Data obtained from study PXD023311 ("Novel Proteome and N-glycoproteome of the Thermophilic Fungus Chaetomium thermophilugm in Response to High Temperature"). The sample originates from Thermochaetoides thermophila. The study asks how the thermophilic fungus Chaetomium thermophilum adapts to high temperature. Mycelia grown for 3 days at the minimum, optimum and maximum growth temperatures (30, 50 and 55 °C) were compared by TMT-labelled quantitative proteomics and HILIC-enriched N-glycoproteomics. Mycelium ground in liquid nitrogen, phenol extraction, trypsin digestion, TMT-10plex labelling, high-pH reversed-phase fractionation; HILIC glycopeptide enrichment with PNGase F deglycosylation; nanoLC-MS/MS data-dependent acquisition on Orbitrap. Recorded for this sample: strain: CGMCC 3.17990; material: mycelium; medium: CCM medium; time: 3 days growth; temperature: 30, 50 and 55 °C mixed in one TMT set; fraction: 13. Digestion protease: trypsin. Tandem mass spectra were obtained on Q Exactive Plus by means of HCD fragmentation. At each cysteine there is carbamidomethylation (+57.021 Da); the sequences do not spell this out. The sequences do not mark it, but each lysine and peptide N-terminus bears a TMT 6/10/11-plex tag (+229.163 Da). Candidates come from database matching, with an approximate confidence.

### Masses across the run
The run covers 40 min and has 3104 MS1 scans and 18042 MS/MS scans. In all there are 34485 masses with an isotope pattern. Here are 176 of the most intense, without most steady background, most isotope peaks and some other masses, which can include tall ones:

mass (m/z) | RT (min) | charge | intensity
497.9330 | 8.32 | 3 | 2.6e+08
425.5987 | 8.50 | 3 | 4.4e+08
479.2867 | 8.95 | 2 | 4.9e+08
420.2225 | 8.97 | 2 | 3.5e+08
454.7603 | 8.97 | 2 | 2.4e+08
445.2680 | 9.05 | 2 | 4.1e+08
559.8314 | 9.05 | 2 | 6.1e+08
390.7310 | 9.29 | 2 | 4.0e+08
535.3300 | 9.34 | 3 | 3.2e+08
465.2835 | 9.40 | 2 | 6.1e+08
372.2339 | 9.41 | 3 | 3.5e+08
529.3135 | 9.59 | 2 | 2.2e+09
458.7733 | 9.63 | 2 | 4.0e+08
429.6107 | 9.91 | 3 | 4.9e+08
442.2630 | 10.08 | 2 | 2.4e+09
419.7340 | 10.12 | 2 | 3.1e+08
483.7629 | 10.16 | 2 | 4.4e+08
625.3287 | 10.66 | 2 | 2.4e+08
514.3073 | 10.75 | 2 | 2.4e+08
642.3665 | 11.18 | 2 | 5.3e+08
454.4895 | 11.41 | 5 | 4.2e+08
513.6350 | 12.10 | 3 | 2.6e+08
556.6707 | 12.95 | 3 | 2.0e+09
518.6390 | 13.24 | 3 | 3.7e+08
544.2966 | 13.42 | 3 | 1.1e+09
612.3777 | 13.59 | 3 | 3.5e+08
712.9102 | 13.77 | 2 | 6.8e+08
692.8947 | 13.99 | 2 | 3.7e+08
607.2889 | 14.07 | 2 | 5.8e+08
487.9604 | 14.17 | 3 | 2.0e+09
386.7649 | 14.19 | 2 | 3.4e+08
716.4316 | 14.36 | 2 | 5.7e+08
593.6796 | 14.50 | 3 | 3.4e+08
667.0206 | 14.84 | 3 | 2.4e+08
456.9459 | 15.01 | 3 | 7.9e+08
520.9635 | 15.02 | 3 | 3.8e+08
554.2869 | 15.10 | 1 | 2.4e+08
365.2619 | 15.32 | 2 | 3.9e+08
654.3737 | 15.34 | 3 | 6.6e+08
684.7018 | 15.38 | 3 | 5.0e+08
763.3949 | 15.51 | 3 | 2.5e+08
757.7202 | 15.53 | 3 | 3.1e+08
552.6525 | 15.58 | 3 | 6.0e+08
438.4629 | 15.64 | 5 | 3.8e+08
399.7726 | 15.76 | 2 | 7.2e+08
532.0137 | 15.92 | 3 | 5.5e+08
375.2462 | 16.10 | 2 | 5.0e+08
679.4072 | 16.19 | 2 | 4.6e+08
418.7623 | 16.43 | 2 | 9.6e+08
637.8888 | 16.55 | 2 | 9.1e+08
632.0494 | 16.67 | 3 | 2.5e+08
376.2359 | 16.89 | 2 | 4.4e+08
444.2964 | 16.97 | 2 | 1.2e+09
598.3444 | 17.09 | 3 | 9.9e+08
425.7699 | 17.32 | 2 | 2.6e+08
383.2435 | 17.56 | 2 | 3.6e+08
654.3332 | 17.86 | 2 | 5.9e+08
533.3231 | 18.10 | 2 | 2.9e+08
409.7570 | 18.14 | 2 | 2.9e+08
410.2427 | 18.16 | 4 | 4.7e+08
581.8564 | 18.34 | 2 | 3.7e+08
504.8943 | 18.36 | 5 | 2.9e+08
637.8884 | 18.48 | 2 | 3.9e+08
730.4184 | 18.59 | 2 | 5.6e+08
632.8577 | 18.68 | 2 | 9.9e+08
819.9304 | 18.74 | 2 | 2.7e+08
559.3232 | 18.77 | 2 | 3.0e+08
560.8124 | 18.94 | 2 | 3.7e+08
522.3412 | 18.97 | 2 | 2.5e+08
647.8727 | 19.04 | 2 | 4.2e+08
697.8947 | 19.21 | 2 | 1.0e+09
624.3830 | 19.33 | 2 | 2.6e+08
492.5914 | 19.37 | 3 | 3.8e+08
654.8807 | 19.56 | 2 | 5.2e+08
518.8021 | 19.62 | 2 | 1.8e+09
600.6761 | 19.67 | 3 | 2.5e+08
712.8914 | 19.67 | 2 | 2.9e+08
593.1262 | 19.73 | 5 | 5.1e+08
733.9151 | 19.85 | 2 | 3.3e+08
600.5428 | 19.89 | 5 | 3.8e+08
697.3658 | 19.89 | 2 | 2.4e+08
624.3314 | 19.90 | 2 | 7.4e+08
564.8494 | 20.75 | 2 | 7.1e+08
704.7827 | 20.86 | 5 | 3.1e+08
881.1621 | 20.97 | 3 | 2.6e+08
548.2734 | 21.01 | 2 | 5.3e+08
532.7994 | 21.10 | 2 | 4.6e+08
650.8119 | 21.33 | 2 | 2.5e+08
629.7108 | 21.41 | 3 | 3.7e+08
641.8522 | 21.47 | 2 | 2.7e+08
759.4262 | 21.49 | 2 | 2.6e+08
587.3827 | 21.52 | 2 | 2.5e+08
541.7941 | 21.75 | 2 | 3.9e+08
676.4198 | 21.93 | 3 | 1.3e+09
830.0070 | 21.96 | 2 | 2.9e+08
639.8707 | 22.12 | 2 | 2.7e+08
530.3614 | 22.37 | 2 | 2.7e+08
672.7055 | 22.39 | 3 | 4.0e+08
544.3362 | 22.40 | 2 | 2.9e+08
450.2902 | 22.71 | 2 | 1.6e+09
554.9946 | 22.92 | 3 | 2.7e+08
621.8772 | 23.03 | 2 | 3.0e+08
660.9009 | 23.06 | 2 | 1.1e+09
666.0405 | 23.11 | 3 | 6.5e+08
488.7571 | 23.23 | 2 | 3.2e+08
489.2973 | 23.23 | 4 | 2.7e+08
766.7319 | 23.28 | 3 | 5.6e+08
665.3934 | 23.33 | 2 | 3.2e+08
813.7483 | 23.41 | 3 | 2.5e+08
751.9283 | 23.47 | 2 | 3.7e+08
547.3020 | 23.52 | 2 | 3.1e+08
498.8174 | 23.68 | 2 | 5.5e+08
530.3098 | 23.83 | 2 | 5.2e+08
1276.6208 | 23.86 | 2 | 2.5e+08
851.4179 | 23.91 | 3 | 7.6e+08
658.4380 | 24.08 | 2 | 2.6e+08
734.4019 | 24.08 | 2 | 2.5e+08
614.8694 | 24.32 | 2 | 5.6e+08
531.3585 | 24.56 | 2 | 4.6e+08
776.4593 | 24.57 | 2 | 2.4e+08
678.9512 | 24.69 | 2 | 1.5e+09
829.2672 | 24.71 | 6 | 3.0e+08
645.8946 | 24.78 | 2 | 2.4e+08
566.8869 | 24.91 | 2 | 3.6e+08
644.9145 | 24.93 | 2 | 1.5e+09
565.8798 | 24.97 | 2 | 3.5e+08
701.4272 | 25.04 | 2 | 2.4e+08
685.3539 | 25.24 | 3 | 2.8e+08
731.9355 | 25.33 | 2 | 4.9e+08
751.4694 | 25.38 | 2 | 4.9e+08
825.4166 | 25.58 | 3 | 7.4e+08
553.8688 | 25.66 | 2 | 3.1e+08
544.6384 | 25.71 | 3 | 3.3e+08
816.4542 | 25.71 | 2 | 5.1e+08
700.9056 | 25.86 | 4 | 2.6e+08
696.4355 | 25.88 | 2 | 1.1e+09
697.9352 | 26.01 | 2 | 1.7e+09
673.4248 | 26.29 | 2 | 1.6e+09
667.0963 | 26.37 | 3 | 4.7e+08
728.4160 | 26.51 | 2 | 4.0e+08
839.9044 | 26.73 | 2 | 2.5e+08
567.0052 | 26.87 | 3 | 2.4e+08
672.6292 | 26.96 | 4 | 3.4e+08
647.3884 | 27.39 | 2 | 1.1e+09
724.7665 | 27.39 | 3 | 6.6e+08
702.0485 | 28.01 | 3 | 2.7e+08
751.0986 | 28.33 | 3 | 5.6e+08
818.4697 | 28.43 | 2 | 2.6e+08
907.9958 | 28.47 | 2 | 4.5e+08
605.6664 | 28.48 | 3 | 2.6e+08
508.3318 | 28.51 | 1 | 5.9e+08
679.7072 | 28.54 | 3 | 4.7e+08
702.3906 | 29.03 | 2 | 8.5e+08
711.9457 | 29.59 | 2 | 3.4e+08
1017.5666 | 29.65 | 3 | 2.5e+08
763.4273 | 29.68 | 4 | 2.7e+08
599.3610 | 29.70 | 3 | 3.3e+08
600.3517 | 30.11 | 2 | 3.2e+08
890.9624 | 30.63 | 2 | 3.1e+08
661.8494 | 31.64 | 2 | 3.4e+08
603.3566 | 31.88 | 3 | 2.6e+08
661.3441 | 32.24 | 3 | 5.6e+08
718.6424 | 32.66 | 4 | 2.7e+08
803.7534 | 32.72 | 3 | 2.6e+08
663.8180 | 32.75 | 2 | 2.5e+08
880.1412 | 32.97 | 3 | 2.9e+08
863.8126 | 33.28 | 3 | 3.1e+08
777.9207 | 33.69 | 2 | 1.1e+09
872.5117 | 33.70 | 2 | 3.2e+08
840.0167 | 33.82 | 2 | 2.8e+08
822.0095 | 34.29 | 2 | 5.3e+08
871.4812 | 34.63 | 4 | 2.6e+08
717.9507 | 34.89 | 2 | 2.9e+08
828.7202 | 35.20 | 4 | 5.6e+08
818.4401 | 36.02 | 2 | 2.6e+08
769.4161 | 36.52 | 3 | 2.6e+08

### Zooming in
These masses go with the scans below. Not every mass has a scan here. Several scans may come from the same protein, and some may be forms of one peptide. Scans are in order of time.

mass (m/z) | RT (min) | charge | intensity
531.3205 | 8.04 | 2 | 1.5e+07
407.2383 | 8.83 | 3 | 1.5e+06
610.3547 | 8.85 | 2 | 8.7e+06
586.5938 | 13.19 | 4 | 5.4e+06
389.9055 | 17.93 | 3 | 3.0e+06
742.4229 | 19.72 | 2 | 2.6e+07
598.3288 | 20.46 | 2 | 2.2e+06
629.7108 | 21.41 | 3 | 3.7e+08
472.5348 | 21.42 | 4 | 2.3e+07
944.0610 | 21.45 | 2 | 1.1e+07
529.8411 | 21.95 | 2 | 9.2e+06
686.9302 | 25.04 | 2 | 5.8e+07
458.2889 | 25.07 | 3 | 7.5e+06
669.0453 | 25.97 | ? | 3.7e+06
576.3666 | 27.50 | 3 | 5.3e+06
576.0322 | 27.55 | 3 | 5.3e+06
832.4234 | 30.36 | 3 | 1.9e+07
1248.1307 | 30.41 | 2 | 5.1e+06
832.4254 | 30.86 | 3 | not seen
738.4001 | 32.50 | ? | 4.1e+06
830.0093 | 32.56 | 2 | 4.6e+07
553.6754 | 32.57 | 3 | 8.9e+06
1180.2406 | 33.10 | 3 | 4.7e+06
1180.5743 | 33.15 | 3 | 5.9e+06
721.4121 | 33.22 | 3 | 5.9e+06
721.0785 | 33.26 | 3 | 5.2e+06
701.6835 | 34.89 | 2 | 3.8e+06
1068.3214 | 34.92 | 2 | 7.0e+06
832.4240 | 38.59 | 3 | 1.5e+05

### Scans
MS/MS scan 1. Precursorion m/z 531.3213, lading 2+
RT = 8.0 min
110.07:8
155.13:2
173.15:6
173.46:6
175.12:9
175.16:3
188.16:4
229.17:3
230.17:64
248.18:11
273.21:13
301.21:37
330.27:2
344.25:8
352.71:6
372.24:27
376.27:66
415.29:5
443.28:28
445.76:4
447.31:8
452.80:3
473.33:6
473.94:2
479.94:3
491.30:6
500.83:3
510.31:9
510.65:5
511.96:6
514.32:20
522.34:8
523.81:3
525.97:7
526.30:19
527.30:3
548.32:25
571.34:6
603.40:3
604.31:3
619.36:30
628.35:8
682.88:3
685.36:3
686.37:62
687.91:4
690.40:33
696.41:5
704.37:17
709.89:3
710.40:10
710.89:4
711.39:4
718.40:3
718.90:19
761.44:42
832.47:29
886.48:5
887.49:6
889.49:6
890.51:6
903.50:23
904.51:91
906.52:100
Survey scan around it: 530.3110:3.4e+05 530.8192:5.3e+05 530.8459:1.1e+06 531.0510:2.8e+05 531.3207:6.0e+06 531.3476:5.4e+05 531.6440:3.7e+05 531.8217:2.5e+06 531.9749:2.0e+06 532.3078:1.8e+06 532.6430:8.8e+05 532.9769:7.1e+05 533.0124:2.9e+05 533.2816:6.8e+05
Leading candidate: AAAAGDK
Match probability: 99%
Source protein: Neutral ceramidase (CTHT_0041230, G0SA72, Chaetomium thermophilum)
Annotation: 230.17 [intact tag] | 273.21 [a1] | 301.21 [b1] | 344.25 [a2] | 372.24 [b2] | 376.27 [y1] | 415.29 [a3] | 443.28 [b3] | 491.30 [y2] | 514.32 [b4] | 548.32 [y3] | 571.34 [b5] | 619.36 [y4] | 686.37 [b6] | 690.40 [y5] | 761.44 [y6]

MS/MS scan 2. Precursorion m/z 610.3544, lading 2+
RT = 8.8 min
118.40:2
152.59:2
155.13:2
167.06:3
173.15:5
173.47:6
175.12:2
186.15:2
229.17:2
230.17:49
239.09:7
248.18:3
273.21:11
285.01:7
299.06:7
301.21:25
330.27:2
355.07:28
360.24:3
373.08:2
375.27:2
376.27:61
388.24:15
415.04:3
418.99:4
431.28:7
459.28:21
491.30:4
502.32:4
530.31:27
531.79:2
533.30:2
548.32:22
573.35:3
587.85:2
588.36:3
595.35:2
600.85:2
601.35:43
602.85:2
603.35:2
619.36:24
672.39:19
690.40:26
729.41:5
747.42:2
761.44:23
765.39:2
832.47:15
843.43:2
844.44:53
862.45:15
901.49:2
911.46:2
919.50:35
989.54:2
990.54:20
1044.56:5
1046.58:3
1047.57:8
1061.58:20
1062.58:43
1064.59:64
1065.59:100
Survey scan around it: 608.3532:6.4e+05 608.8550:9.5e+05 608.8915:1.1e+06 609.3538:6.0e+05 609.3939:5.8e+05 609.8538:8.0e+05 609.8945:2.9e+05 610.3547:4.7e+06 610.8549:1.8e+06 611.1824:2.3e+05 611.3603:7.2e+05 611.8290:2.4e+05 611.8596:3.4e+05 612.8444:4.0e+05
Relative to scan 1, the neutral mass is about 158.07 Da heavier. Shared peaks include scan 1's b1, y1, y2, y3, y4, y5 and y6. Moved by the same mass: scan 1's b2 to 530.31 (b4 here), b3 to 601.35 (b5 here), b4 to 672.39 (b6 here), b5 to 729.41 (b7 here), b6 to 844.44 (b8 here).
Leading candidate: ASAAAAGDK
Match probability: 99%
Source protein: Neutral ceramidase (CTHT_0041230, G0SA72, Chaetomium thermophilum)
Annotation: 230.17 [intact tag] | 273.21 [a1] | 301.21 [b1] | 360.24 [a2] | 376.27 [y1] | 388.24 [b2] | 431.28 [a3] | 459.28 [b3] | 491.30 [y2] | 502.32 [a4] | 530.31 [b4] | 548.32 [y3] | 573.35 [a5] | 601.35 [b5] | 619.36 [y4] | 672.39 [b6] | 690.40 [y5] | 729.41 [b7] | 761.44 [y6] | 832.47 [y7] | 844.44 [b8] | 901.49 [y8-18] | 919.50 [y8]

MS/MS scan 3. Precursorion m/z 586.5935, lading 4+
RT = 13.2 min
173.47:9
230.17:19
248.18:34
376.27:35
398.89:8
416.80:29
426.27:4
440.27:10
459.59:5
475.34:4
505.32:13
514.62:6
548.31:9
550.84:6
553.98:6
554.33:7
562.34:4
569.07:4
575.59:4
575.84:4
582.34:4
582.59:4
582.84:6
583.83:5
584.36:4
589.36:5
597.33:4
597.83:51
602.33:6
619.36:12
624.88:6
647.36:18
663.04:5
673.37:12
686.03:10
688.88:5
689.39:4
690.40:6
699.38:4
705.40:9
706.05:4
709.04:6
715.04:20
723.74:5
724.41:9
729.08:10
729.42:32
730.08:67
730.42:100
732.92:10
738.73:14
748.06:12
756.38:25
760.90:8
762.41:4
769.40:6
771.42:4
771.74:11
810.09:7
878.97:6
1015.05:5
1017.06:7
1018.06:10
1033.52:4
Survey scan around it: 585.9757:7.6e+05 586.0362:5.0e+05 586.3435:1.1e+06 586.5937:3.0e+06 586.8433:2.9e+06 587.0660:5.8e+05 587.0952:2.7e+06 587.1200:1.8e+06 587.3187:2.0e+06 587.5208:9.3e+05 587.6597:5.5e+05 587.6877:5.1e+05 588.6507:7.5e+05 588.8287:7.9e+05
Leading candidate: KYESEATEDVKK
Match probability: 99%
Source protein: Phosphoenolpyruvate carboxykinase (ATP) (CTHT_0044390, G0S935, Chaetomium thermophilum)
Annotation: 230.17 [intact tag] | 376.27 [y1] | 416.80 [y3^2] | 440.27 [b3^2] | 548.31 [b5^2] | 582.34 [precursor-17^4] | 582.59 [precursor-17^4 M+1] | 582.84 [precursor-17^4 M+2] | 583.83 [b6^2] | 589.36 [y6^2] | 624.88 [y7^2] | 724.41 [y9-17^2] | 732.92 [y9^2] | 756.38 [b9^2] | 878.97 [y11^2]

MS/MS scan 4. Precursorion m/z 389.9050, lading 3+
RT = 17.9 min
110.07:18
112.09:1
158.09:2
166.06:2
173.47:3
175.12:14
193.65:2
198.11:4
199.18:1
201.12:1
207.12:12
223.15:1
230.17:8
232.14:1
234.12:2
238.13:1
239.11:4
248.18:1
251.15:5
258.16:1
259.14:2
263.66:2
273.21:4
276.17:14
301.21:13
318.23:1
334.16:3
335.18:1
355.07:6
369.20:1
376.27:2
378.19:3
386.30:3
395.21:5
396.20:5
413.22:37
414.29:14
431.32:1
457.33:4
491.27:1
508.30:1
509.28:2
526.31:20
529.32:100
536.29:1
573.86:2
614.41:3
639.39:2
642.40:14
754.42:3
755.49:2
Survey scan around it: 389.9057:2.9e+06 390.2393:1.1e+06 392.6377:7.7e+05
Leading candidate: AIDILHTR
Match probability: 99%
Source protein: alkaline phosphatase (CTHT_0029330, G0S845, Chaetomium thermophilum)
Annotation: 110.07 [H immonium] | 112.09 [R-17 immonium] | 158.09 [y1-17] | 175.12 [y1] | 198.11 [y3-18^2] | 207.12 [y3^2] | 223.15 [int. LH-28] | 230.17 [intact tag] | 239.11 [int. HT] | 251.15 [int. LH] | 258.16 [y2-18] | 259.14 [y2-17] | 263.66 [y4^2] | 273.21 [a1] | 276.17 [y2] | 301.21 [b1] | 369.20 [y6-17^2] | 386.30 [a2] | 395.21 [y3-18] | 396.20 [y3-17] | 413.22 [y3] | 414.29 [b2] | 508.30 [y4-18] | 509.28 [y4-17] | 526.31 [y4] | 529.32 [b3] | 614.41 [a4] | 639.39 [y5] | 642.40 [b4] | 754.42 [y6] | 755.49 [b5]

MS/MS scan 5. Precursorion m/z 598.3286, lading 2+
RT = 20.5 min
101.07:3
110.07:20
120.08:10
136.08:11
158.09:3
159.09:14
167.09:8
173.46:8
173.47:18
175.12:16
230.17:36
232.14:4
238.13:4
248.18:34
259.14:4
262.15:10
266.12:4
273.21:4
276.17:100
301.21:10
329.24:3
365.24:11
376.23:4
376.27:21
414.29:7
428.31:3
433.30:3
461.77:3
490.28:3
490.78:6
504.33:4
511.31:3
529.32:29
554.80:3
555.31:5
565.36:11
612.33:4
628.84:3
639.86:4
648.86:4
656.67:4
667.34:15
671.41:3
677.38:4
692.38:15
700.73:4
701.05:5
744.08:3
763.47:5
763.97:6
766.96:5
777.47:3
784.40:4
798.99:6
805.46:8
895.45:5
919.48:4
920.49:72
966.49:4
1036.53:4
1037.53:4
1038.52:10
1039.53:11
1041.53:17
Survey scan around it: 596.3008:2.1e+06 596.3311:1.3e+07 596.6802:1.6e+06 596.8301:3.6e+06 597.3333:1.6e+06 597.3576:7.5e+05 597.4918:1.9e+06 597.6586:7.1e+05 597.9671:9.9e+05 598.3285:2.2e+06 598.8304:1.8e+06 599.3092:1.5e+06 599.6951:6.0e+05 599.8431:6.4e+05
Leading candidate: AIDYLN[Deamidated]TR
Match probability: 99%
Source protein: Phosphoenolpyruvate carboxykinase (ATP) (CTHT_0044390, G0S935, Chaetomium thermophilum)
Annotation: 136.08 [Y immonium] | 158.09 [y1-17] | 175.12 [y1] | 230.17 [intact tag] | 259.14 [y2-17] | 273.21 [a1] | 276.17 [y2] | 301.21 [b1] | 414.29 [b2] | 511.31 [b3-18] | 529.32 [b3] | 667.34 [y5] | 692.38 [b4] | 777.47 [a5] | 805.46 [b5] | 895.45 [y7] | 920.49 [b6]

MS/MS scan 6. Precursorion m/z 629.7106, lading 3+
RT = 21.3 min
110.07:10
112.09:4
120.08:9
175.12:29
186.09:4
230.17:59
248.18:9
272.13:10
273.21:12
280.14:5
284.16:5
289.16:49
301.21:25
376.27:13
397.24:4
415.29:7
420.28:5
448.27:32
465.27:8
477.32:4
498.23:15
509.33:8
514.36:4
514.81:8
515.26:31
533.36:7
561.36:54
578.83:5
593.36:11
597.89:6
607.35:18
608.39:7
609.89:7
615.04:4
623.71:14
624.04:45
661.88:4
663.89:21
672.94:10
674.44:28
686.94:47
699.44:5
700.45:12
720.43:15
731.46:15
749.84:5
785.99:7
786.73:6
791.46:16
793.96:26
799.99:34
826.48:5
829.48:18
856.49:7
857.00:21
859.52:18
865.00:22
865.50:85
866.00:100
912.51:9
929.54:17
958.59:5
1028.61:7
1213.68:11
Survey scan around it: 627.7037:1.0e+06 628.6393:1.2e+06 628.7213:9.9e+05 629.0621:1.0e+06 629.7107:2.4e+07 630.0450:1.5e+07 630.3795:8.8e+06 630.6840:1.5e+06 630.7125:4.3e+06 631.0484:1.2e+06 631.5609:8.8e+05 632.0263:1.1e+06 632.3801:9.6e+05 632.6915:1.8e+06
Leading candidate: AFIIGQVGKPENR
Match probability: 99%
Source protein: Neutral ceramidase (CTHT_0041230, G0SA72, Chaetomium thermophilum)
Annotation: 112.09 [R-17 immonium] | 120.08 [F immonium] | 175.12 [y1] | 186.09 [int. GQ] | 230.17 [intact tag] | 272.13 [y2-17] | 273.21 [a1] | 289.16 [y2] | 301.21 [b1] | 415.29 [int. GK] | 420.28 [a2] | 448.27 [b2] | 465.27 [y6^2] | 498.23 [y4-17] | 514.36 [int. VGK] | 514.81 [y7^2] | 515.26 [y4] | 533.36 [a3] | 561.36 [b3] | 578.83 [y8^2] | 607.35 [y9^2] | 623.71 [precursor-18^3] | 624.04 [precursor-17^3] | 663.89 [y10^2] | 674.44 [b4] | 686.94 [b9^2] | 720.43 [y11^2] | 731.46 [b5] | 793.96 [y12^2] | 799.99 [b11^2] | 857.00 [b12^2] | 859.52 [b6] | 912.51 [y6-17] | 929.54 [y6] | 958.59 [b7] | 1028.61 [y7] | 1213.68 [y9]

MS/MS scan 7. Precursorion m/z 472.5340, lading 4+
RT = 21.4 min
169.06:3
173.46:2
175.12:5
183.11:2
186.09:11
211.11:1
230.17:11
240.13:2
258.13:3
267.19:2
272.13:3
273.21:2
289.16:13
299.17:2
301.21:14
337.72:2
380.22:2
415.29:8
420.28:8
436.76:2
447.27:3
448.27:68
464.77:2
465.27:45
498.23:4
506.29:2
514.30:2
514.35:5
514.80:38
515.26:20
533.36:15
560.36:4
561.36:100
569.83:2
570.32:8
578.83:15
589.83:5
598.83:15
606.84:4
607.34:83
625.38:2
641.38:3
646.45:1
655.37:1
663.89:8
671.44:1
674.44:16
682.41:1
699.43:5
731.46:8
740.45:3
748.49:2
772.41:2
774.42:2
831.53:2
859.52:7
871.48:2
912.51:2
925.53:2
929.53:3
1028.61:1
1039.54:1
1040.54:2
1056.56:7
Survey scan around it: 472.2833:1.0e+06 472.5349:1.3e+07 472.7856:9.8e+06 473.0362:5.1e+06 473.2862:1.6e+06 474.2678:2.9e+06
Same neutral mass as scan 6, at another charge and at about the same time. The peaks in common include scan 6's y4, y6, y6^2, y7, y7^2, y8^2, y9^2 and y10^2.
Leading candidate: AFIIGQVGKPENR
Match probability: 99%
Source protein: Neutral ceramidase (CTHT_0041230, G0SA72, Chaetomium thermophilum)
Annotation: 175.12 [y1] | 186.09 [int. GQ] | 230.17 [intact tag] | 258.13 [y4^2] | 272.13 [y2-17] | 273.21 [a1] | 289.16 [y2] | 299.17 [int. IGQ] | 301.21 [b1] | 415.29 [int. GK] | 420.28 [a2] | 436.76 [y5^2] | 448.27 [b2] | 465.27 [y6^2] | 498.23 [y4-17] | 506.29 [y7-17^2] | 514.35 [int. VGK] | 514.80 [y7^2] | 515.26 [y4] | 533.36 [a3] | 561.36 [b3] | 569.83 [y8-18^2] | 570.32 [y8-17^2] | 578.83 [y8^2] | 598.83 [y9-17^2] | 607.34 [y9^2] | 641.38 [int. GKPE] | 646.45 [a4] | 655.37 [y10-17^2] | 663.89 [y10^2] | 674.44 [b4] | 731.46 [b5] | 831.53 [a6] | 859.52 [b6] | 912.51 [y6-17] | 929.53 [y6] | 1028.61 [y7]

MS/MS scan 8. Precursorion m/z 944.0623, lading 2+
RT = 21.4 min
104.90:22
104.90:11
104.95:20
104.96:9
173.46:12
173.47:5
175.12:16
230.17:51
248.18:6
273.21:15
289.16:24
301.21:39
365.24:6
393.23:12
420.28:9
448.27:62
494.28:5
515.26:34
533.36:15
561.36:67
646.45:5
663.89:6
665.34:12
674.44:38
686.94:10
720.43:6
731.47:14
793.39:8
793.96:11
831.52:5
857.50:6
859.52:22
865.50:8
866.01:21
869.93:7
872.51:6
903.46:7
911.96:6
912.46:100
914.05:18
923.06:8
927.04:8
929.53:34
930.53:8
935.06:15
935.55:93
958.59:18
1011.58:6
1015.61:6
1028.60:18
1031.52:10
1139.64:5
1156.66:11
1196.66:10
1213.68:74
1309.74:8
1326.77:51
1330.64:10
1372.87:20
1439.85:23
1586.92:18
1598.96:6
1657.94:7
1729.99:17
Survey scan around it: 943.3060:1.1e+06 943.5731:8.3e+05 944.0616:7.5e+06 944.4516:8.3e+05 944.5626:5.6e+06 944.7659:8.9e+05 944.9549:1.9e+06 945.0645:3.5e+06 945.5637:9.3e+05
Same neutral mass as scan 6, in a different charge state and at about the same time. The peaks in common include scan 6's y2, y4, y6, y7, y9, y10^2, y11^2 and y12^2.
Leading candidate: AFIIGQVGKPENR
Match probability: 99%
Source protein: Neutral ceramidase (CTHT_0041230, G0SA72, Chaetomium thermophilum)
Annotation: 175.12 [y1] | 230.17 [intact tag] | 273.21 [a1] | 289.16 [y2] | 301.21 [b1] | 420.28 [a2] | 448.27 [b2] | 515.26 [y4] | 533.36 [a3] | 561.36 [b3] | 646.45 [a4] | 663.89 [y10^2] | 674.44 [b4] | 686.94 [b9^2] | 720.43 [y11^2] | 731.47 [b5] | 793.96 [y12^2] | 831.52 [a6] | 859.52 [b6] | 872.51 [y5] | 929.53 [y6] | 935.06 [precursor-18^2] | 935.55 [precursor-17^2] | 958.59 [b7] | 1011.58 [y7-17] | 1015.61 [b8] | 1028.60 [y7] | 1139.64 [y8-17] | 1156.66 [y8] | 1196.66 [y9-17] | 1213.68 [y9] | 1309.74 [y10-17] | 1326.77 [y10] | 1372.87 [b9] | 1439.85 [y11] | 1586.92 [y12] | 1598.96 [b11]

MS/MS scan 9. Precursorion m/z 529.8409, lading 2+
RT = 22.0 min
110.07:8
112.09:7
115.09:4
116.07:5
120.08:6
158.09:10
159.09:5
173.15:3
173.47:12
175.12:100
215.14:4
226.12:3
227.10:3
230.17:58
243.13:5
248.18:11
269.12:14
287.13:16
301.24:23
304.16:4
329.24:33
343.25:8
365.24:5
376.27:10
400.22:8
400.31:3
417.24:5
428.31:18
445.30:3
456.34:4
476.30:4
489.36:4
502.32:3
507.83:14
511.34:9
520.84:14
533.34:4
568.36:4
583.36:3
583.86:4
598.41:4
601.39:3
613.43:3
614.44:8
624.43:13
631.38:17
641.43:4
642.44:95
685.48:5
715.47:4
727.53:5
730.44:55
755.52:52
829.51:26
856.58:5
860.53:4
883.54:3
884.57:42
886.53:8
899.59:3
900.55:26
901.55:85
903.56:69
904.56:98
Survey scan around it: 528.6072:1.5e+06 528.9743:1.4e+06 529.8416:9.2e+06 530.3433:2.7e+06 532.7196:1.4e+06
Leading candidate: VVTLIER
Match probability: 95%
Source protein: glutathione-specific gamma-glutamylcyclotransferase (CTHT_0009810, G0S0F2, Chaetomium thermophilum)
Annotation: 112.09 [R-17 immonium] | 158.09 [y1-17] | 175.12 [y1] | 215.14 [int. TL] | 230.17 [intact tag] | 243.13 [int. IE] | 287.13 [y2-17] | 301.24 [a1] | 304.16 [y2] | 329.24 [b1] | 400.22 [y3-17] | 400.31 [a2] | 417.24 [y3] | 428.31 [b2] | 511.34 [b3-18] | 520.84 [precursor-18^2] | 614.44 [a4] | 624.43 [b4-18] | 631.38 [y5] | 642.44 [b4] | 727.53 [a5] | 730.44 [y6] | 755.52 [b5] | 884.57 [b6]

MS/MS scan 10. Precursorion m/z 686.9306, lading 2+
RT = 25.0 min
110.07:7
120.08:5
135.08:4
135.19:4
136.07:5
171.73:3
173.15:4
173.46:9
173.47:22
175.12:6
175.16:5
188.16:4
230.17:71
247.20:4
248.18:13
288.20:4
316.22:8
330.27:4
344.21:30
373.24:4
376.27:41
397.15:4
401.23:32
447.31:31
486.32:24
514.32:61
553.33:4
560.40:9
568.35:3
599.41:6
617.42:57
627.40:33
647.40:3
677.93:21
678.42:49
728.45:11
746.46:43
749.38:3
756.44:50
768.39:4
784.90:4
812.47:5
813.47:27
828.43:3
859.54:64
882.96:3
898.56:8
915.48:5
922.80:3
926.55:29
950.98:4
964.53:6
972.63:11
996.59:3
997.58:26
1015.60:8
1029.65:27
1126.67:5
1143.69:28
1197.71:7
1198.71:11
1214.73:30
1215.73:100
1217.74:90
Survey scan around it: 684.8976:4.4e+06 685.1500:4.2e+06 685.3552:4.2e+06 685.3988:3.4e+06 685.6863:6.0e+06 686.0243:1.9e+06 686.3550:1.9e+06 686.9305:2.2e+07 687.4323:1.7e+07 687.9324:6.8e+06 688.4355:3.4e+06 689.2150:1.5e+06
Leading candidate: NGILEGLAK
Match probability: 99%
Source protein: Neutral ceramidase (CTHT_0041230, G0SA72, Chaetomium thermophilum)
Annotation: 230.17 [intact tag] | 316.22 [a1] | 344.21 [b1] | 373.24 [a2] | 376.27 [y1] | 401.23 [b2] | 447.31 [y2] | 486.32 [a3] | 514.32 [b3] | 560.40 [y3] | 599.41 [y4-18] | 617.42 [y4] | 627.40 [b4] | 677.93 [precursor-18^2] | 678.42 [precursor-17^2] | 728.45 [y5-18] | 746.46 [y5] | 756.44 [b5] | 813.47 [b6] | 859.54 [y6] | 898.56 [a7] | 926.55 [b7] | 972.63 [y7] | 997.58 [b8] | 1029.65 [y8]

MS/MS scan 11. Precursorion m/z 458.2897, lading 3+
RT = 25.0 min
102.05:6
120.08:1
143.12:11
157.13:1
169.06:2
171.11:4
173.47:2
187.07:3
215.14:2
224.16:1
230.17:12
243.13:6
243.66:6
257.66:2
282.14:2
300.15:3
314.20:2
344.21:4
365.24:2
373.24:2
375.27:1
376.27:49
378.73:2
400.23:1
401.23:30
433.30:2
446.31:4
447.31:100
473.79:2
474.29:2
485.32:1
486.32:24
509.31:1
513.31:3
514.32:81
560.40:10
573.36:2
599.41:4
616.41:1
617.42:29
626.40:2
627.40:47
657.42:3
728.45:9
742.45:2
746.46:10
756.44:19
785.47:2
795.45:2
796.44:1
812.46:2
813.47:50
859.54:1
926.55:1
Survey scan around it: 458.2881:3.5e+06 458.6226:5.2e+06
Same neutral mass as scan 10, at another charge and at about the same time. Shared peaks include scan 10's b6, b7, y1, y2, y3, y4, y5 and y6.
Leading candidate: NGILEGLAK
Match probability: 99%
Source protein: Neutral ceramidase (CTHT_0041230, G0SA72, Chaetomium thermophilum)
Annotation: 102.05 [E immonium] | 143.12 [int. GI-28] | 169.06 [int. EG-18] | 171.11 [int. GI] | 187.07 [int. EG] | 215.14 [int. LE-28] | 224.16 [y2^2] | 230.17 [intact tag] | 243.13 [int. LE] | 282.14 [int. LEG-18] | 300.15 [int. LEG] | 344.21 [b1] | 373.24 [a2] | 376.27 [y1] | 401.23 [b2] | 447.31 [y2] | 486.32 [a3] | 514.32 [b3] | 560.40 [y3] | 599.41 [y4-18] | 617.42 [y4] | 627.40 [b4] | 728.45 [y5-18] | 746.46 [y5] | 756.44 [b5] | 785.47 [a6] | 795.45 [b6-18] | 796.44 [b6-17] | 813.47 [b6] | 859.54 [y6] | 926.55 [b7]

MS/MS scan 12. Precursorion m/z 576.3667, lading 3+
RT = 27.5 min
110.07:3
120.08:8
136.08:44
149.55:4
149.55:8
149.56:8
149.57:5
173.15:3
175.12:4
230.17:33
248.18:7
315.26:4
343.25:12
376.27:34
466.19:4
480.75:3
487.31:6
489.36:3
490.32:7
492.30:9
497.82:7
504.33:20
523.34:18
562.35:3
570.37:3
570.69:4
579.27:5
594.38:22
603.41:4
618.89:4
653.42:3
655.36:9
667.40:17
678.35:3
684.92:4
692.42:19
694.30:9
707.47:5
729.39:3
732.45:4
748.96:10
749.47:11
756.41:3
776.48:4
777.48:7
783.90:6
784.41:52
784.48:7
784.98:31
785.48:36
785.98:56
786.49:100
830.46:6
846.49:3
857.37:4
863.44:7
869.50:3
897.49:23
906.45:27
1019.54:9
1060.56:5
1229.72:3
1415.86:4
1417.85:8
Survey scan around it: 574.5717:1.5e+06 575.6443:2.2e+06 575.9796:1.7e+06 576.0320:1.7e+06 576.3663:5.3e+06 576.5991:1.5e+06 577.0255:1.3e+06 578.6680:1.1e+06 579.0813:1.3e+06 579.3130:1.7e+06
Leading candidate: LFLENFKK selected as M+1
Match probability: 95%
Source protein: Phosphoenolpyruvate carboxykinase (ATP) (CTHT_0044390, G0S935, Chaetomium thermophilum)
Annotation: 120.08 [F immonium] | 230.17 [intact tag] | 315.26 [a1] | 343.25 [b1] | 376.27 [y1] | 490.32 [b2] | 497.82 [y4^2] | 562.35 [y5^2] | 603.41 [b3] | 618.89 [y6^2] | 667.40 [b7-17^2] | 692.42 [y7^2] | 732.45 [b4] | 846.49 [b5]

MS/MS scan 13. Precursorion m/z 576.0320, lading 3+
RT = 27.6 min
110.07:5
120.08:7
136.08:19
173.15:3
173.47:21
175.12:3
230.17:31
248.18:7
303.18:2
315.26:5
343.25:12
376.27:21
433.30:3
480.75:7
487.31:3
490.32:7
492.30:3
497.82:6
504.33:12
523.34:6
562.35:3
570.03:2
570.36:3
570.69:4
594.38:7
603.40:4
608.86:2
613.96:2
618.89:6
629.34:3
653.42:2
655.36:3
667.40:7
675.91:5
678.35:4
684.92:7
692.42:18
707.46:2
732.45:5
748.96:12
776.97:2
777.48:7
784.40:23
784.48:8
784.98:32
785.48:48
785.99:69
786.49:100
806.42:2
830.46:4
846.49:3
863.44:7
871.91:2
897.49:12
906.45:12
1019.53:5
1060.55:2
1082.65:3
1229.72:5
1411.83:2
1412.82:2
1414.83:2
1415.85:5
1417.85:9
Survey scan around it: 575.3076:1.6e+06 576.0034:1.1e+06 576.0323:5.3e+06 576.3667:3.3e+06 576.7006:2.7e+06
Leading candidate: LFLENFKK
Match probability: 98%
Source protein: Phosphoenolpyruvate carboxykinase (ATP) (CTHT_0044390, G0S935, Chaetomium thermophilum)
Annotation: 120.08 [F immonium] | 230.17 [intact tag] | 315.26 [a1] | 343.25 [b1] | 376.27 [y1] | 490.32 [b2] | 497.82 [y4^2] | 562.35 [y5^2] | 570.03 [precursor-18^3] | 570.36 [precursor-17^3] | 570.69 [precursor-17^3 M+1] | 603.40 [b3] | 618.89 [y6^2] | 667.40 [b7-17^2] | 675.91 [b7^2] | 692.42 [y7^2] | 732.45 [b4] | 846.49 [b5]

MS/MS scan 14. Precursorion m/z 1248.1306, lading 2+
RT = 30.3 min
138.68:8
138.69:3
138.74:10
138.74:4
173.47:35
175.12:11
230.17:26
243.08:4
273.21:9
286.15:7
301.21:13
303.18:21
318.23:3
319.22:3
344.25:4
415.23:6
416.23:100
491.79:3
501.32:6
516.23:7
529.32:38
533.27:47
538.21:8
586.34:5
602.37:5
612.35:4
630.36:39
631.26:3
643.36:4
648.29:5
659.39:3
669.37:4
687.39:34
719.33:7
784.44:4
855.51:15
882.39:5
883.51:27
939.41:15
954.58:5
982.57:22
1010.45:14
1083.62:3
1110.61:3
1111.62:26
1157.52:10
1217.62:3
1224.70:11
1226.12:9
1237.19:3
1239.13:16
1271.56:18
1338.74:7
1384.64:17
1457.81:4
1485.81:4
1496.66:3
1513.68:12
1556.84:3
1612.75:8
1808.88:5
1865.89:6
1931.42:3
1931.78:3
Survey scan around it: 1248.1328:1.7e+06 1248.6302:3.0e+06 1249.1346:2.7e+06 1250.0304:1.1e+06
Leading candidate: ADITGPVVEINFAGYADTEQR
Match probability: 99%
Source protein: Neutral ceramidase (CTHT_0041230, G0SA72, Chaetomium thermophilum)
Annotation: 175.12 [y1] | 230.17 [intact tag] | 273.21 [a1] | 286.15 [y2-17] | 301.21 [b1] | 303.18 [y2] | 416.23 [b2] | 501.32 [a3] | 529.32 [b3] | 533.27 [y4] | 602.37 [a4] | 612.35 [b4-18] | 630.36 [b4] | 631.26 [y5-17] | 648.29 [y5] | 659.39 [a5] | 669.37 [b5-18] | 687.39 [b5] | 719.33 [y6] | 784.44 [b6] | 855.51 [a7] | 882.39 [y7] | 883.51 [b7] | 939.41 [y8] | 954.58 [a8] | 982.57 [b8] | 1010.45 [y9] | 1083.62 [a9] | 1111.62 [b9] | 1157.52 [y10] | 1224.70 [b10] | 1239.13 [precursor-18^2] | 1271.56 [y11] | 1338.74 [b11] | 1384.64 [y12] | 1457.81 [a12] | 1485.81 [b12] | 1496.66 [y13-17] | 1513.68 [y13] | 1556.84 [b13] | 1612.75 [y14] | 1808.88 [y16] | 1865.89 [y17]

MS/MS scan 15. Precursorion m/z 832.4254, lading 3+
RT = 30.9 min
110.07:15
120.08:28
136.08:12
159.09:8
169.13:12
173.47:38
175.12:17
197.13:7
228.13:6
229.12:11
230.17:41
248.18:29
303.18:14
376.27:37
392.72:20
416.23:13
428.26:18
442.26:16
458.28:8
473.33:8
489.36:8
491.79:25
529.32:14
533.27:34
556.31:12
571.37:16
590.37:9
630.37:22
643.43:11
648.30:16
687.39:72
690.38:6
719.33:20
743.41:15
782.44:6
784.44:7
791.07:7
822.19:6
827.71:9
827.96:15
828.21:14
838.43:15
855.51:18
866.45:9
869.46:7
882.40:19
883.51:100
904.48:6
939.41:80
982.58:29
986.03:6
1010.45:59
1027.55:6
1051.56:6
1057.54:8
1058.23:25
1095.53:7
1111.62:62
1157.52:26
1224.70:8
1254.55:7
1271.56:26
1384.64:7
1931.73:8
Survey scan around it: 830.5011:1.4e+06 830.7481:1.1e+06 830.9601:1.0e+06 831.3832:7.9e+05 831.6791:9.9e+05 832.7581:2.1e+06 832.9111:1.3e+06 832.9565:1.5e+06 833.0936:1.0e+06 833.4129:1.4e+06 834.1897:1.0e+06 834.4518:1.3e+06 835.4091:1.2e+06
The same neutral mass as scan 14, in a different charge state. The peaks in common include that scan's y5, y6, y7, y8, y9, y10, y11 and y12.
Leading candidate: ADITGPVVEINFAGYADTEQR
Match probability: 99%
Source protein: Neutral ceramidase (CTHT_0041230, G0SA72, Chaetomium thermophilum)
Annotation: 120.08 [F immonium] | 136.08 [Y immonium] | 169.13 [int. PV-28] | 175.12 [y1] | 197.13 [int. PV] | 228.13 [int. IN] | 229.12 [int. DI] | 230.17 [intact tag] | 303.18 [y2] | 416.23 [b2] | 529.32 [b3] | 533.27 [y4] | 630.37 [b4] | 648.30 [y5] | 687.39 [b5] | 719.33 [y6] | 784.44 [b6] | 855.51 [a7] | 882.40 [y7] | 883.51 [b7] | 939.41 [y8] | 982.58 [b8] | 1010.45 [y9] | 1111.62 [b9] | 1157.52 [y10] | 1224.70 [b10] | 1254.55 [y11-17] | 1271.56 [y11] | 1384.64 [y12]

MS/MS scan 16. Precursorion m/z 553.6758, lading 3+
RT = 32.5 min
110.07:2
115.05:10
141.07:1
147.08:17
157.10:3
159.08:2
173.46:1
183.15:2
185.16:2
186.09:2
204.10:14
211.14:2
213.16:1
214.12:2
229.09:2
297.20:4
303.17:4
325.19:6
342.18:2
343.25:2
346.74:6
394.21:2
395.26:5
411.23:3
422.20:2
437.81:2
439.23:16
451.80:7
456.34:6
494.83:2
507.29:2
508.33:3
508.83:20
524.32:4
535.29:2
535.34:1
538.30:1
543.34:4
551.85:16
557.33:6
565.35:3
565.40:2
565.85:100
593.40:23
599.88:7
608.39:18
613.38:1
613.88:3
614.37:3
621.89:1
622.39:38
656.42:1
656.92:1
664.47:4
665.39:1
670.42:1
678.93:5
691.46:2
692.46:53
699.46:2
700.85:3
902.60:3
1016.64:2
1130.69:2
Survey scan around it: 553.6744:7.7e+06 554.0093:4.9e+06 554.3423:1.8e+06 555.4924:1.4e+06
Leading candidate: LIHVPLNNILVGGA
Match probability: 99%
Source protein: Uncharacterized protein (CTHT_0061700, G0SFD9, Chaetomium thermophilum)
Annotation: 110.07 [H immonium] | 115.05 [int. GG] | 147.08 [y2] | 157.10 [int. VG] | 183.15 [int. PL-28] | 185.16 [int. LV-28] | 186.09 [y3-18] | 204.10 [y3] | 211.14 [int. PL] | 213.16 [int. LV] | 214.12 [int. VGG] | 229.09 [int. NN] | 297.20 [b3^2] | 303.17 [y4] | 325.19 [int. PLN] | 342.18 [int. LNN] | 343.25 [b1] | 346.74 [b4^2] | 395.26 [b5^2] | 439.23 [int. PLNN] | 451.80 [b6^2] | 456.34 [b2] | 508.83 [b7^2] | 557.33 [b8-17^2] | 565.40 [a3] | 565.85 [b8^2] | 593.40 [b3] | 613.38 [b9-18^2] | 613.88 [b9-17^2] | 614.37 [b9-17^2 M+1] | 622.39 [b9^2] | 664.47 [a4] | 670.42 [b10-17^2] | 678.93 [b10^2] | 692.46 [b4] | 902.60 [b6] | 1016.64 [b7] | 1130.69 [b8]

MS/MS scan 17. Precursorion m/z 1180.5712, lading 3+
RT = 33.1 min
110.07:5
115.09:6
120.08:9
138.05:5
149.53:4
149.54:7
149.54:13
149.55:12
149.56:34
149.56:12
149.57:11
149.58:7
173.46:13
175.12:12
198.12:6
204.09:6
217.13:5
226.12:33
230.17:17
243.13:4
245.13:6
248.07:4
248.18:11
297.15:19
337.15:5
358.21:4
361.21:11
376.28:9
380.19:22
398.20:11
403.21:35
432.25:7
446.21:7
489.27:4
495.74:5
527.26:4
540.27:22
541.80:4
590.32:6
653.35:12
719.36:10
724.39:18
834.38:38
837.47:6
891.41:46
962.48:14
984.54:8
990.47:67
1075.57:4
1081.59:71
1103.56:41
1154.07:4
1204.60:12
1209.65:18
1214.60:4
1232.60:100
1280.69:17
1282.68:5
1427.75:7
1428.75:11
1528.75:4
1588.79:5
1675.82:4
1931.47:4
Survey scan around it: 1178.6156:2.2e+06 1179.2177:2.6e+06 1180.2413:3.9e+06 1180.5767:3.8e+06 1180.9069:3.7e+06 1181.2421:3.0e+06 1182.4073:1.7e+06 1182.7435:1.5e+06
Leading candidate: MAGTEDGVLEPQATFSSCFAQPFLALHPMR selected as M+2
Match probability: 60%
Close rivals: MAGTEDGVLEPQ[Deamidated]ATFSSCFAQPFLALHPMR selected as M+1 (confidence 40%)
Deamidation and a 13C precursor both add about 1 Da.
Source protein: Phosphoenolpyruvate carboxykinase (ATP) (CTHT_0044390, G0S935, Chaetomium thermophilum)
Annotation for the first candidate: 110.07 [H immonium] | 120.08 [F immonium] | 175.12 [y1] | 198.12 [int. PQ-28] | 217.13 [int. PF-28] | 226.12 [int. PQ] | 230.17 [intact tag] | 243.13 [int. LE] | 245.13 [int. PF] | 248.07 [int. SC] | 297.15 [int. PQA] | 358.21 [int. PFL] | 361.21 [b1] | 398.20 [int. PQAT] | 403.21 [y3] | 432.25 [b2] | 489.27 [b3] | 540.27 [y4] | 590.32 [b4] | 653.35 [y5] | 719.36 [b5] | 724.39 [y6] | 834.38 [b6] | 837.47 [y7] | 891.41 [b7] | 962.48 [a8] | 984.54 [y8] | 990.47 [b8] | 1075.57 [a9] | 1081.59 [y9] | 1103.56 [b9] | 1204.60 [a10] | 1209.65 [y10] | 1214.60 [b10-18] | 1232.60 [b10] | 1280.69 [y11] | 1427.75 [y12] | 1428.75 [y12 M+1] | 1528.75 [b13]

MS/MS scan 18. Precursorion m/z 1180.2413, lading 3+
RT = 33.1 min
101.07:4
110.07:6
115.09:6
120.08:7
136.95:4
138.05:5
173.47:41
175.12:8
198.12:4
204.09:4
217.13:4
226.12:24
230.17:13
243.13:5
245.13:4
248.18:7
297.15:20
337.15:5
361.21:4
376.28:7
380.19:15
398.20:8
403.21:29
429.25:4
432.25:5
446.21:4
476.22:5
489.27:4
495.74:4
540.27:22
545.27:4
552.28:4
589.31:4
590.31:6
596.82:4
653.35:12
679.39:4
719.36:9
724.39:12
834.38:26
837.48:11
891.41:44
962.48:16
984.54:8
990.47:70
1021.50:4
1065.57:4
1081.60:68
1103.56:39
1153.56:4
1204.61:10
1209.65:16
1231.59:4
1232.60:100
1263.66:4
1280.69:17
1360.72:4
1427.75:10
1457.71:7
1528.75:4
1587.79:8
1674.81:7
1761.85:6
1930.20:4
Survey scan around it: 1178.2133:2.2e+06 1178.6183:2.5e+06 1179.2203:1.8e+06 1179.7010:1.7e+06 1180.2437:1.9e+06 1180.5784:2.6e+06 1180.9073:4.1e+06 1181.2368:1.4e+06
Leading candidate: MAGTEDGVLEPQATFSSCFAQPFLALHPMR selected as M+1
Match probability: 99%
Source protein: Phosphoenolpyruvate carboxykinase (ATP) (CTHT_0044390, G0S935, Chaetomium thermophilum)
Annotation: 101.07 [Q immonium] | 110.07 [H immonium] | 120.08 [F immonium] | 175.12 [y1] | 198.12 [int. PQ-28] | 217.13 [int. PF-28] | 226.12 [int. PQ] | 230.17 [intact tag] | 243.13 [int. LE] | 245.13 [int. PF] | 297.15 [int. PQA] | 361.21 [b1] | 398.20 [int. PQAT] | 403.21 [y3] | 429.25 [int. PFLA] | 432.25 [b2] | 489.27 [b3] | 540.27 [y4] | 545.27 [int. PQATF] | 590.31 [b4] | 596.82 [y10-17^2] | 653.35 [y5] | 679.39 [int. PFLALH] | 719.36 [b5] | 724.39 [y6] | 834.38 [b6] | 837.48 [y7] | 891.41 [b7] | 962.48 [a8] | 984.54 [y8] | 990.47 [b8] | 1081.60 [y9] | 1103.56 [b9] | 1153.56 [y20^2] | 1204.61 [a10] | 1209.65 [y10] | 1232.60 [b10] | 1263.66 [y11-17] | 1280.69 [y11] | 1427.75 [y12] | 1457.71 [b12] | 1528.75 [b13] | 1587.79 [y13] | 1674.81 [y14] | 1761.85 [y15]

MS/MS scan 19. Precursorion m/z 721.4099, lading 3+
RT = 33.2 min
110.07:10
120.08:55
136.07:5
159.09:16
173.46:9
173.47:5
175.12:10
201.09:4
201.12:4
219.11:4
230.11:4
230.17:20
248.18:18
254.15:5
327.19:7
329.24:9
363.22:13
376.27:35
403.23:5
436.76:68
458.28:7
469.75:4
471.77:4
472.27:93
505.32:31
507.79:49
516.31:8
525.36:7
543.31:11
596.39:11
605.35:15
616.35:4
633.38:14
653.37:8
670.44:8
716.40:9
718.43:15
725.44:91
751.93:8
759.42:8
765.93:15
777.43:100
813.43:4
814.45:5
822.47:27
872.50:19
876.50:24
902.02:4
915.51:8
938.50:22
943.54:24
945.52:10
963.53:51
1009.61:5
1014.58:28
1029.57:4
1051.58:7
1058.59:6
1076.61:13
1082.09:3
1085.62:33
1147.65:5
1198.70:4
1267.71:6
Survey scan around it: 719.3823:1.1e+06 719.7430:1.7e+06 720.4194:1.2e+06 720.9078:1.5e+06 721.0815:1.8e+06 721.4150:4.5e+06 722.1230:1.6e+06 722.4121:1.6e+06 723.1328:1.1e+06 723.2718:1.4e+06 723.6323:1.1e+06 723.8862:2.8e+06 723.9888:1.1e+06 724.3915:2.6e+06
Leading candidate: VPVAEFAAAISVGSQEK selected as M+1
Match probability: 99%
Source protein: Protein CSN12 homolog (CTHT_0056910, G0SCE3, Chaetomium thermophilum)
Annotation: 120.08 [F immonium] | 201.09 [int. AE] | 201.12 [int. IS] | 219.11 [int. FA] | 230.17 [intact tag] | 329.24 [b1] | 376.27 [y1] | 505.32 [y2] | 525.36 [b3] | 596.39 [b4] | 616.35 [y3-17] | 633.38 [y3] | 725.44 [b5] | 759.42 [y5-18] | 777.43 [y5] | 872.50 [b6] | 876.50 [y6] | 943.54 [b7] | 945.52 [y7-18] | 963.53 [y7] | 1014.58 [b8] | 1076.61 [y8] | 1085.62 [b9] | 1147.65 [y9] | 1198.70 [b10] | 1267.71 [b11-18]

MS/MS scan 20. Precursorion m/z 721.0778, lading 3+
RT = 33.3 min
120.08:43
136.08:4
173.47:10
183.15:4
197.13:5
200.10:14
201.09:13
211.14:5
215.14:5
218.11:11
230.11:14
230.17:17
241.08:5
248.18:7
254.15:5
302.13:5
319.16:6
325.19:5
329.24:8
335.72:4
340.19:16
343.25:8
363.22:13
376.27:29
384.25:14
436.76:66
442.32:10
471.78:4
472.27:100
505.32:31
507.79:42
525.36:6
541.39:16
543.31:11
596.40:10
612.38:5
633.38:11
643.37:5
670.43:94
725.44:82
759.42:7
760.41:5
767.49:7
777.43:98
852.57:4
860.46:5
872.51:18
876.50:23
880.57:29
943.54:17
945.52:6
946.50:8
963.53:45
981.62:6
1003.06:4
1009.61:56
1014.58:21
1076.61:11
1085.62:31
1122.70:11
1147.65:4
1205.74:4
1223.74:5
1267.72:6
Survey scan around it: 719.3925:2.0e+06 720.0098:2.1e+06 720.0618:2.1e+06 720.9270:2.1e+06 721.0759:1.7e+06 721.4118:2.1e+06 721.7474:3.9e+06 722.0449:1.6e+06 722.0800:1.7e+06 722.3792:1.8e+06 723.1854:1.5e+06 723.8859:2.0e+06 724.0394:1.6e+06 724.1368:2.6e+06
Leading candidate: VPVAEFAAAISVGSQEK
Match probability: 99%
Source protein: Protein CSN12 homolog (CTHT_0056910, G0SCE3, Chaetomium thermophilum)
Annotation: 120.08 [F immonium] | 197.13 [int. PV] | 201.09 [int. AE] | 230.17 [intact tag] | 329.24 [b1] | 376.27 [y1] | 505.32 [y2] | 525.36 [b3] | 596.40 [b4] | 633.38 [y3] | 725.44 [b5] | 759.42 [y5-18] | 777.43 [y5] | 872.51 [b6] | 876.50 [y6] | 943.54 [b7] | 945.52 [y7-18] | 946.50 [y7-17] | 963.53 [y7] | 1014.58 [b8] | 1076.61 [y8] | 1085.62 [b9] | 1147.65 [y9] | 1267.72 [b11-18]

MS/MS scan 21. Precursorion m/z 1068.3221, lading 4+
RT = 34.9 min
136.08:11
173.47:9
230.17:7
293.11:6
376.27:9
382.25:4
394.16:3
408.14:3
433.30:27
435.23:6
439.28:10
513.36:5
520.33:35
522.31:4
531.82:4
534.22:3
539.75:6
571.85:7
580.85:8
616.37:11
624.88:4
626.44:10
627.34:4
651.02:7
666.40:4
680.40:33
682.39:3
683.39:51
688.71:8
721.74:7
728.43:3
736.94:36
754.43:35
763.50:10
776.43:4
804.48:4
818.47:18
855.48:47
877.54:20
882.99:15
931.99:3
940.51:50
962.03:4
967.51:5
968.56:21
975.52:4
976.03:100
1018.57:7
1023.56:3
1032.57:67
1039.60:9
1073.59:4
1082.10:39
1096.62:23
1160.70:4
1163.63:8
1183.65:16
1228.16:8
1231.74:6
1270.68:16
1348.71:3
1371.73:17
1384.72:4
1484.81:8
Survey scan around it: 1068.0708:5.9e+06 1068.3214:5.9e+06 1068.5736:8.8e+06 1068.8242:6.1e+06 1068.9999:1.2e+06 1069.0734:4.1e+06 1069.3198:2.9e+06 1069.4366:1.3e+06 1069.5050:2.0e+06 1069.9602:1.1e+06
Leading candidate: VAIIHNPSVAQLYEDALVYETGTAITSSGALTAYSGK selected as M+1
Match probability: 99%
Source protein: Phosphoenolpyruvate carboxykinase (ATP) (CTHT_0044390, G0S935, Chaetomium thermophilum)
Annotation: 136.08 [Y immonium] | 230.17 [intact tag] | 293.11 [int. YE] | 376.27 [y1] | 382.25 [b5^2] | 394.16 [int. YET] | 408.14 [int. YED] | 433.30 [y2] | 439.28 [b6^2] | 513.36 [b3] | 520.33 [y3] | 522.31 [b8-18^2] | 571.85 [b9-18^2] | 580.85 [b9^2] | 616.37 [b10^2] | 626.44 [b4] | 680.40 [b11^2] | 683.39 [y4] | 728.43 [b12-17^2] | 736.94 [b12^2] | 754.43 [y5] | 763.50 [b5] | 818.47 [b13^2] | 855.48 [y6] | 877.54 [b6] | 882.99 [b14^2] | 931.99 [b15-17^2] | 940.51 [b15^2] | 967.51 [b16-17^2] | 968.56 [y7] | 976.03 [b16^2] | 1023.56 [b17-18^2] | 1032.57 [b17^2] | 1039.60 [y8] | 1073.59 [b18-17^2] | 1082.10 [b18^2] | 1096.62 [y9] | 1160.70 [b9] | 1163.63 [b19^2] | 1183.65 [y10] | 1228.16 [b20^2] | 1231.74 [b10] | 1270.68 [y11] | 1348.71 [b23-18^2] | 1371.73 [y12] | 1384.72 [b24-17^2] | 1484.81 [y13]

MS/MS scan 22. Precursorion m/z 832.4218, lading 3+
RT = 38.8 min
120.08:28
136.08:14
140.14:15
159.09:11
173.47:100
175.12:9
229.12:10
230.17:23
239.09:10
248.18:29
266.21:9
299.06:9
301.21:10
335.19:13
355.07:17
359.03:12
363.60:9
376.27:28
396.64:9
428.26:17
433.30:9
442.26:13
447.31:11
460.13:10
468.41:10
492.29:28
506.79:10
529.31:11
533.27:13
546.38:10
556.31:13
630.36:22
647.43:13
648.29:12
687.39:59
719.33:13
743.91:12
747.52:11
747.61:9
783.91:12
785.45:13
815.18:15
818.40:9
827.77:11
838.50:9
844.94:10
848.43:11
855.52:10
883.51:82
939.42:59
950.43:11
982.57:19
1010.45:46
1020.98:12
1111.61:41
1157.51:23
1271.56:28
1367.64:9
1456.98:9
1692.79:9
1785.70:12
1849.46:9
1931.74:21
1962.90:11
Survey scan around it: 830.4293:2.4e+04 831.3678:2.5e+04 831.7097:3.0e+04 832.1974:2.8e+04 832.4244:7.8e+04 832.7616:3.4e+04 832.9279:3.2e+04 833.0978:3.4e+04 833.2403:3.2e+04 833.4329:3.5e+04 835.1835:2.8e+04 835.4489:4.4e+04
The same neutral mass as scan 14, at another charge, but 8 min later. The peaks in common include scan 14's y1, y4, y5, y6, y8, y9, y10 and y11.
Leading candidate: ADITGPVVEINFAGYADTEQR
Match probability: 99%
Source protein: Neutral ceramidase (CTHT_0041230, G0SA72, Chaetomium thermophilum)
Annotation: 120.08 [F immonium] | 136.08 [Y immonium] | 175.12 [y1] | 229.12 [int. DI] | 230.17 [intact tag] | 301.21 [b1] | 529.31 [b3] | 533.27 [y4] | 630.36 [b4] | 648.29 [y5] | 687.39 [b5] | 719.33 [y6] | 883.51 [b7] | 939.42 [y8] | 982.57 [b8] | 1010.45 [y9] | 1111.61 [b9] | 1157.51 [y10] | 1271.56 [y11]

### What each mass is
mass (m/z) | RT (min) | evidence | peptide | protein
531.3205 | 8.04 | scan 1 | AAAAGDK | Neutral ceramidase (G0SA72)
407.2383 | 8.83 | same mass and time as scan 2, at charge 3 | ASAAAAGDK | Neutral ceramidase (G0SA72)
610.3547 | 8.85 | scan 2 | ASAAAAGDK | Neutral ceramidase (G0SA72)
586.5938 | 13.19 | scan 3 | KYESEATEDVKK | Phosphoenolpyruvate carboxykinase (ATP) (G0S935)
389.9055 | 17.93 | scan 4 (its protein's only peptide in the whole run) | AIDILHTR | alkaline phosphatase (G0S845) (rests on one peptide)
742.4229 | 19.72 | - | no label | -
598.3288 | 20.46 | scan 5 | AIDYLN[Deamidated]TR | Phosphoenolpyruvate carboxykinase (ATP) (G0S935)
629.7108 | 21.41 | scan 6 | AFIIGQVGKPENR | Neutral ceramidase (G0SA72)
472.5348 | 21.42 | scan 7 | AFIIGQVGKPENR | Neutral ceramidase (G0SA72)
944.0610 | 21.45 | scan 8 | AFIIGQVGKPENR | Neutral ceramidase (G0SA72)
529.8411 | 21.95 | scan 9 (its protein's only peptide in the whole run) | VVTLIER | glutathione-specific gamma-glutamylcyclotransferase (G0S0F2) (rests on one peptide)
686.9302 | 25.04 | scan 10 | NGILEGLAK | Neutral ceramidase (G0SA72)
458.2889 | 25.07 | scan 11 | NGILEGLAK | Neutral ceramidase (G0SA72)
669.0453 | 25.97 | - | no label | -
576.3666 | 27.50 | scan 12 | LFLENFKK selected as M+1 | Phosphoenolpyruvate carboxykinase (ATP) (G0S935)
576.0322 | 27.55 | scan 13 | LFLENFKK | Phosphoenolpyruvate carboxykinase (ATP) (G0S935)
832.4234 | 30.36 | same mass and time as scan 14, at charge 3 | ADITGPVVEINFAGYADTEQR | Neutral ceramidase (G0SA72)
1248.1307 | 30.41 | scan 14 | ADITGPVVEINFAGYADTEQR | Neutral ceramidase (G0SA72)
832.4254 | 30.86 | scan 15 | ADITGPVVEINFAGYADTEQR | Neutral ceramidase (G0SA72)
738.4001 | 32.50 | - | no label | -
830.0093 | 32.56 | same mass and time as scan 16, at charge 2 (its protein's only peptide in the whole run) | LIHVPLNNILVGGA | Uncharacterized protein (G0SFD9) (rests on one peptide)
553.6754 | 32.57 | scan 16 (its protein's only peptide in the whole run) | LIHVPLNNILVGGA | Uncharacterized protein (G0SFD9) (rests on one peptide)
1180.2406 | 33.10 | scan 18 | MAGTEDGVLEPQATFSSCFAQPFLALHPMR selected as M+1 | Phosphoenolpyruvate carboxykinase (ATP) (G0S935)
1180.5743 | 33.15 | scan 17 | MAGTEDGVLEPQATFSSCFAQPFLALHPMR selected as M+2 (uncertain) | Phosphoenolpyruvate carboxykinase (ATP) (G0S935)
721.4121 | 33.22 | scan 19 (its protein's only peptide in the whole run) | VPVAEFAAAISVGSQEK selected as M+1 | Protein CSN12 homolog (G0SCE3) (rests on one peptide)
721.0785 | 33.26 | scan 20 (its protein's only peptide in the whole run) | VPVAEFAAAISVGSQEK | Protein CSN12 homolog (G0SCE3) (rests on one peptide)
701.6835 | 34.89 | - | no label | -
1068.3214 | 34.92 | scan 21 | VAIIHNPSVAQLYEDALVYETGTAITSSGALTAYSGK selected as M+1 | Phosphoenolpyruvate carboxykinase (ATP) (G0S935)
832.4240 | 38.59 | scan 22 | ADITGPVVEINFAGYADTEQR | Neutral ceramidase (G0SA72)

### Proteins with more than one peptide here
- Scans 1, 2, 6, 7, 8, 10, 11, 14, 15 and 22: 5 peptides of Neutral ceramidase (CTHT_0041230, G0SA72, Chaetomium thermophilum). These scans cover residues 52-60, 68-88, 100-112 and 129-137 of its 751 residues.
- Scans 3, 5, 12, 13, 17, 18 and 21: 5 peptides of Phosphoenolpyruvate carboxykinase (ATP) (CTHT_0044390, G0S935, Chaetomium thermophilum). These scans cover residues 78-114, 156-163, 440-469 and 571-589 of its 594 residues.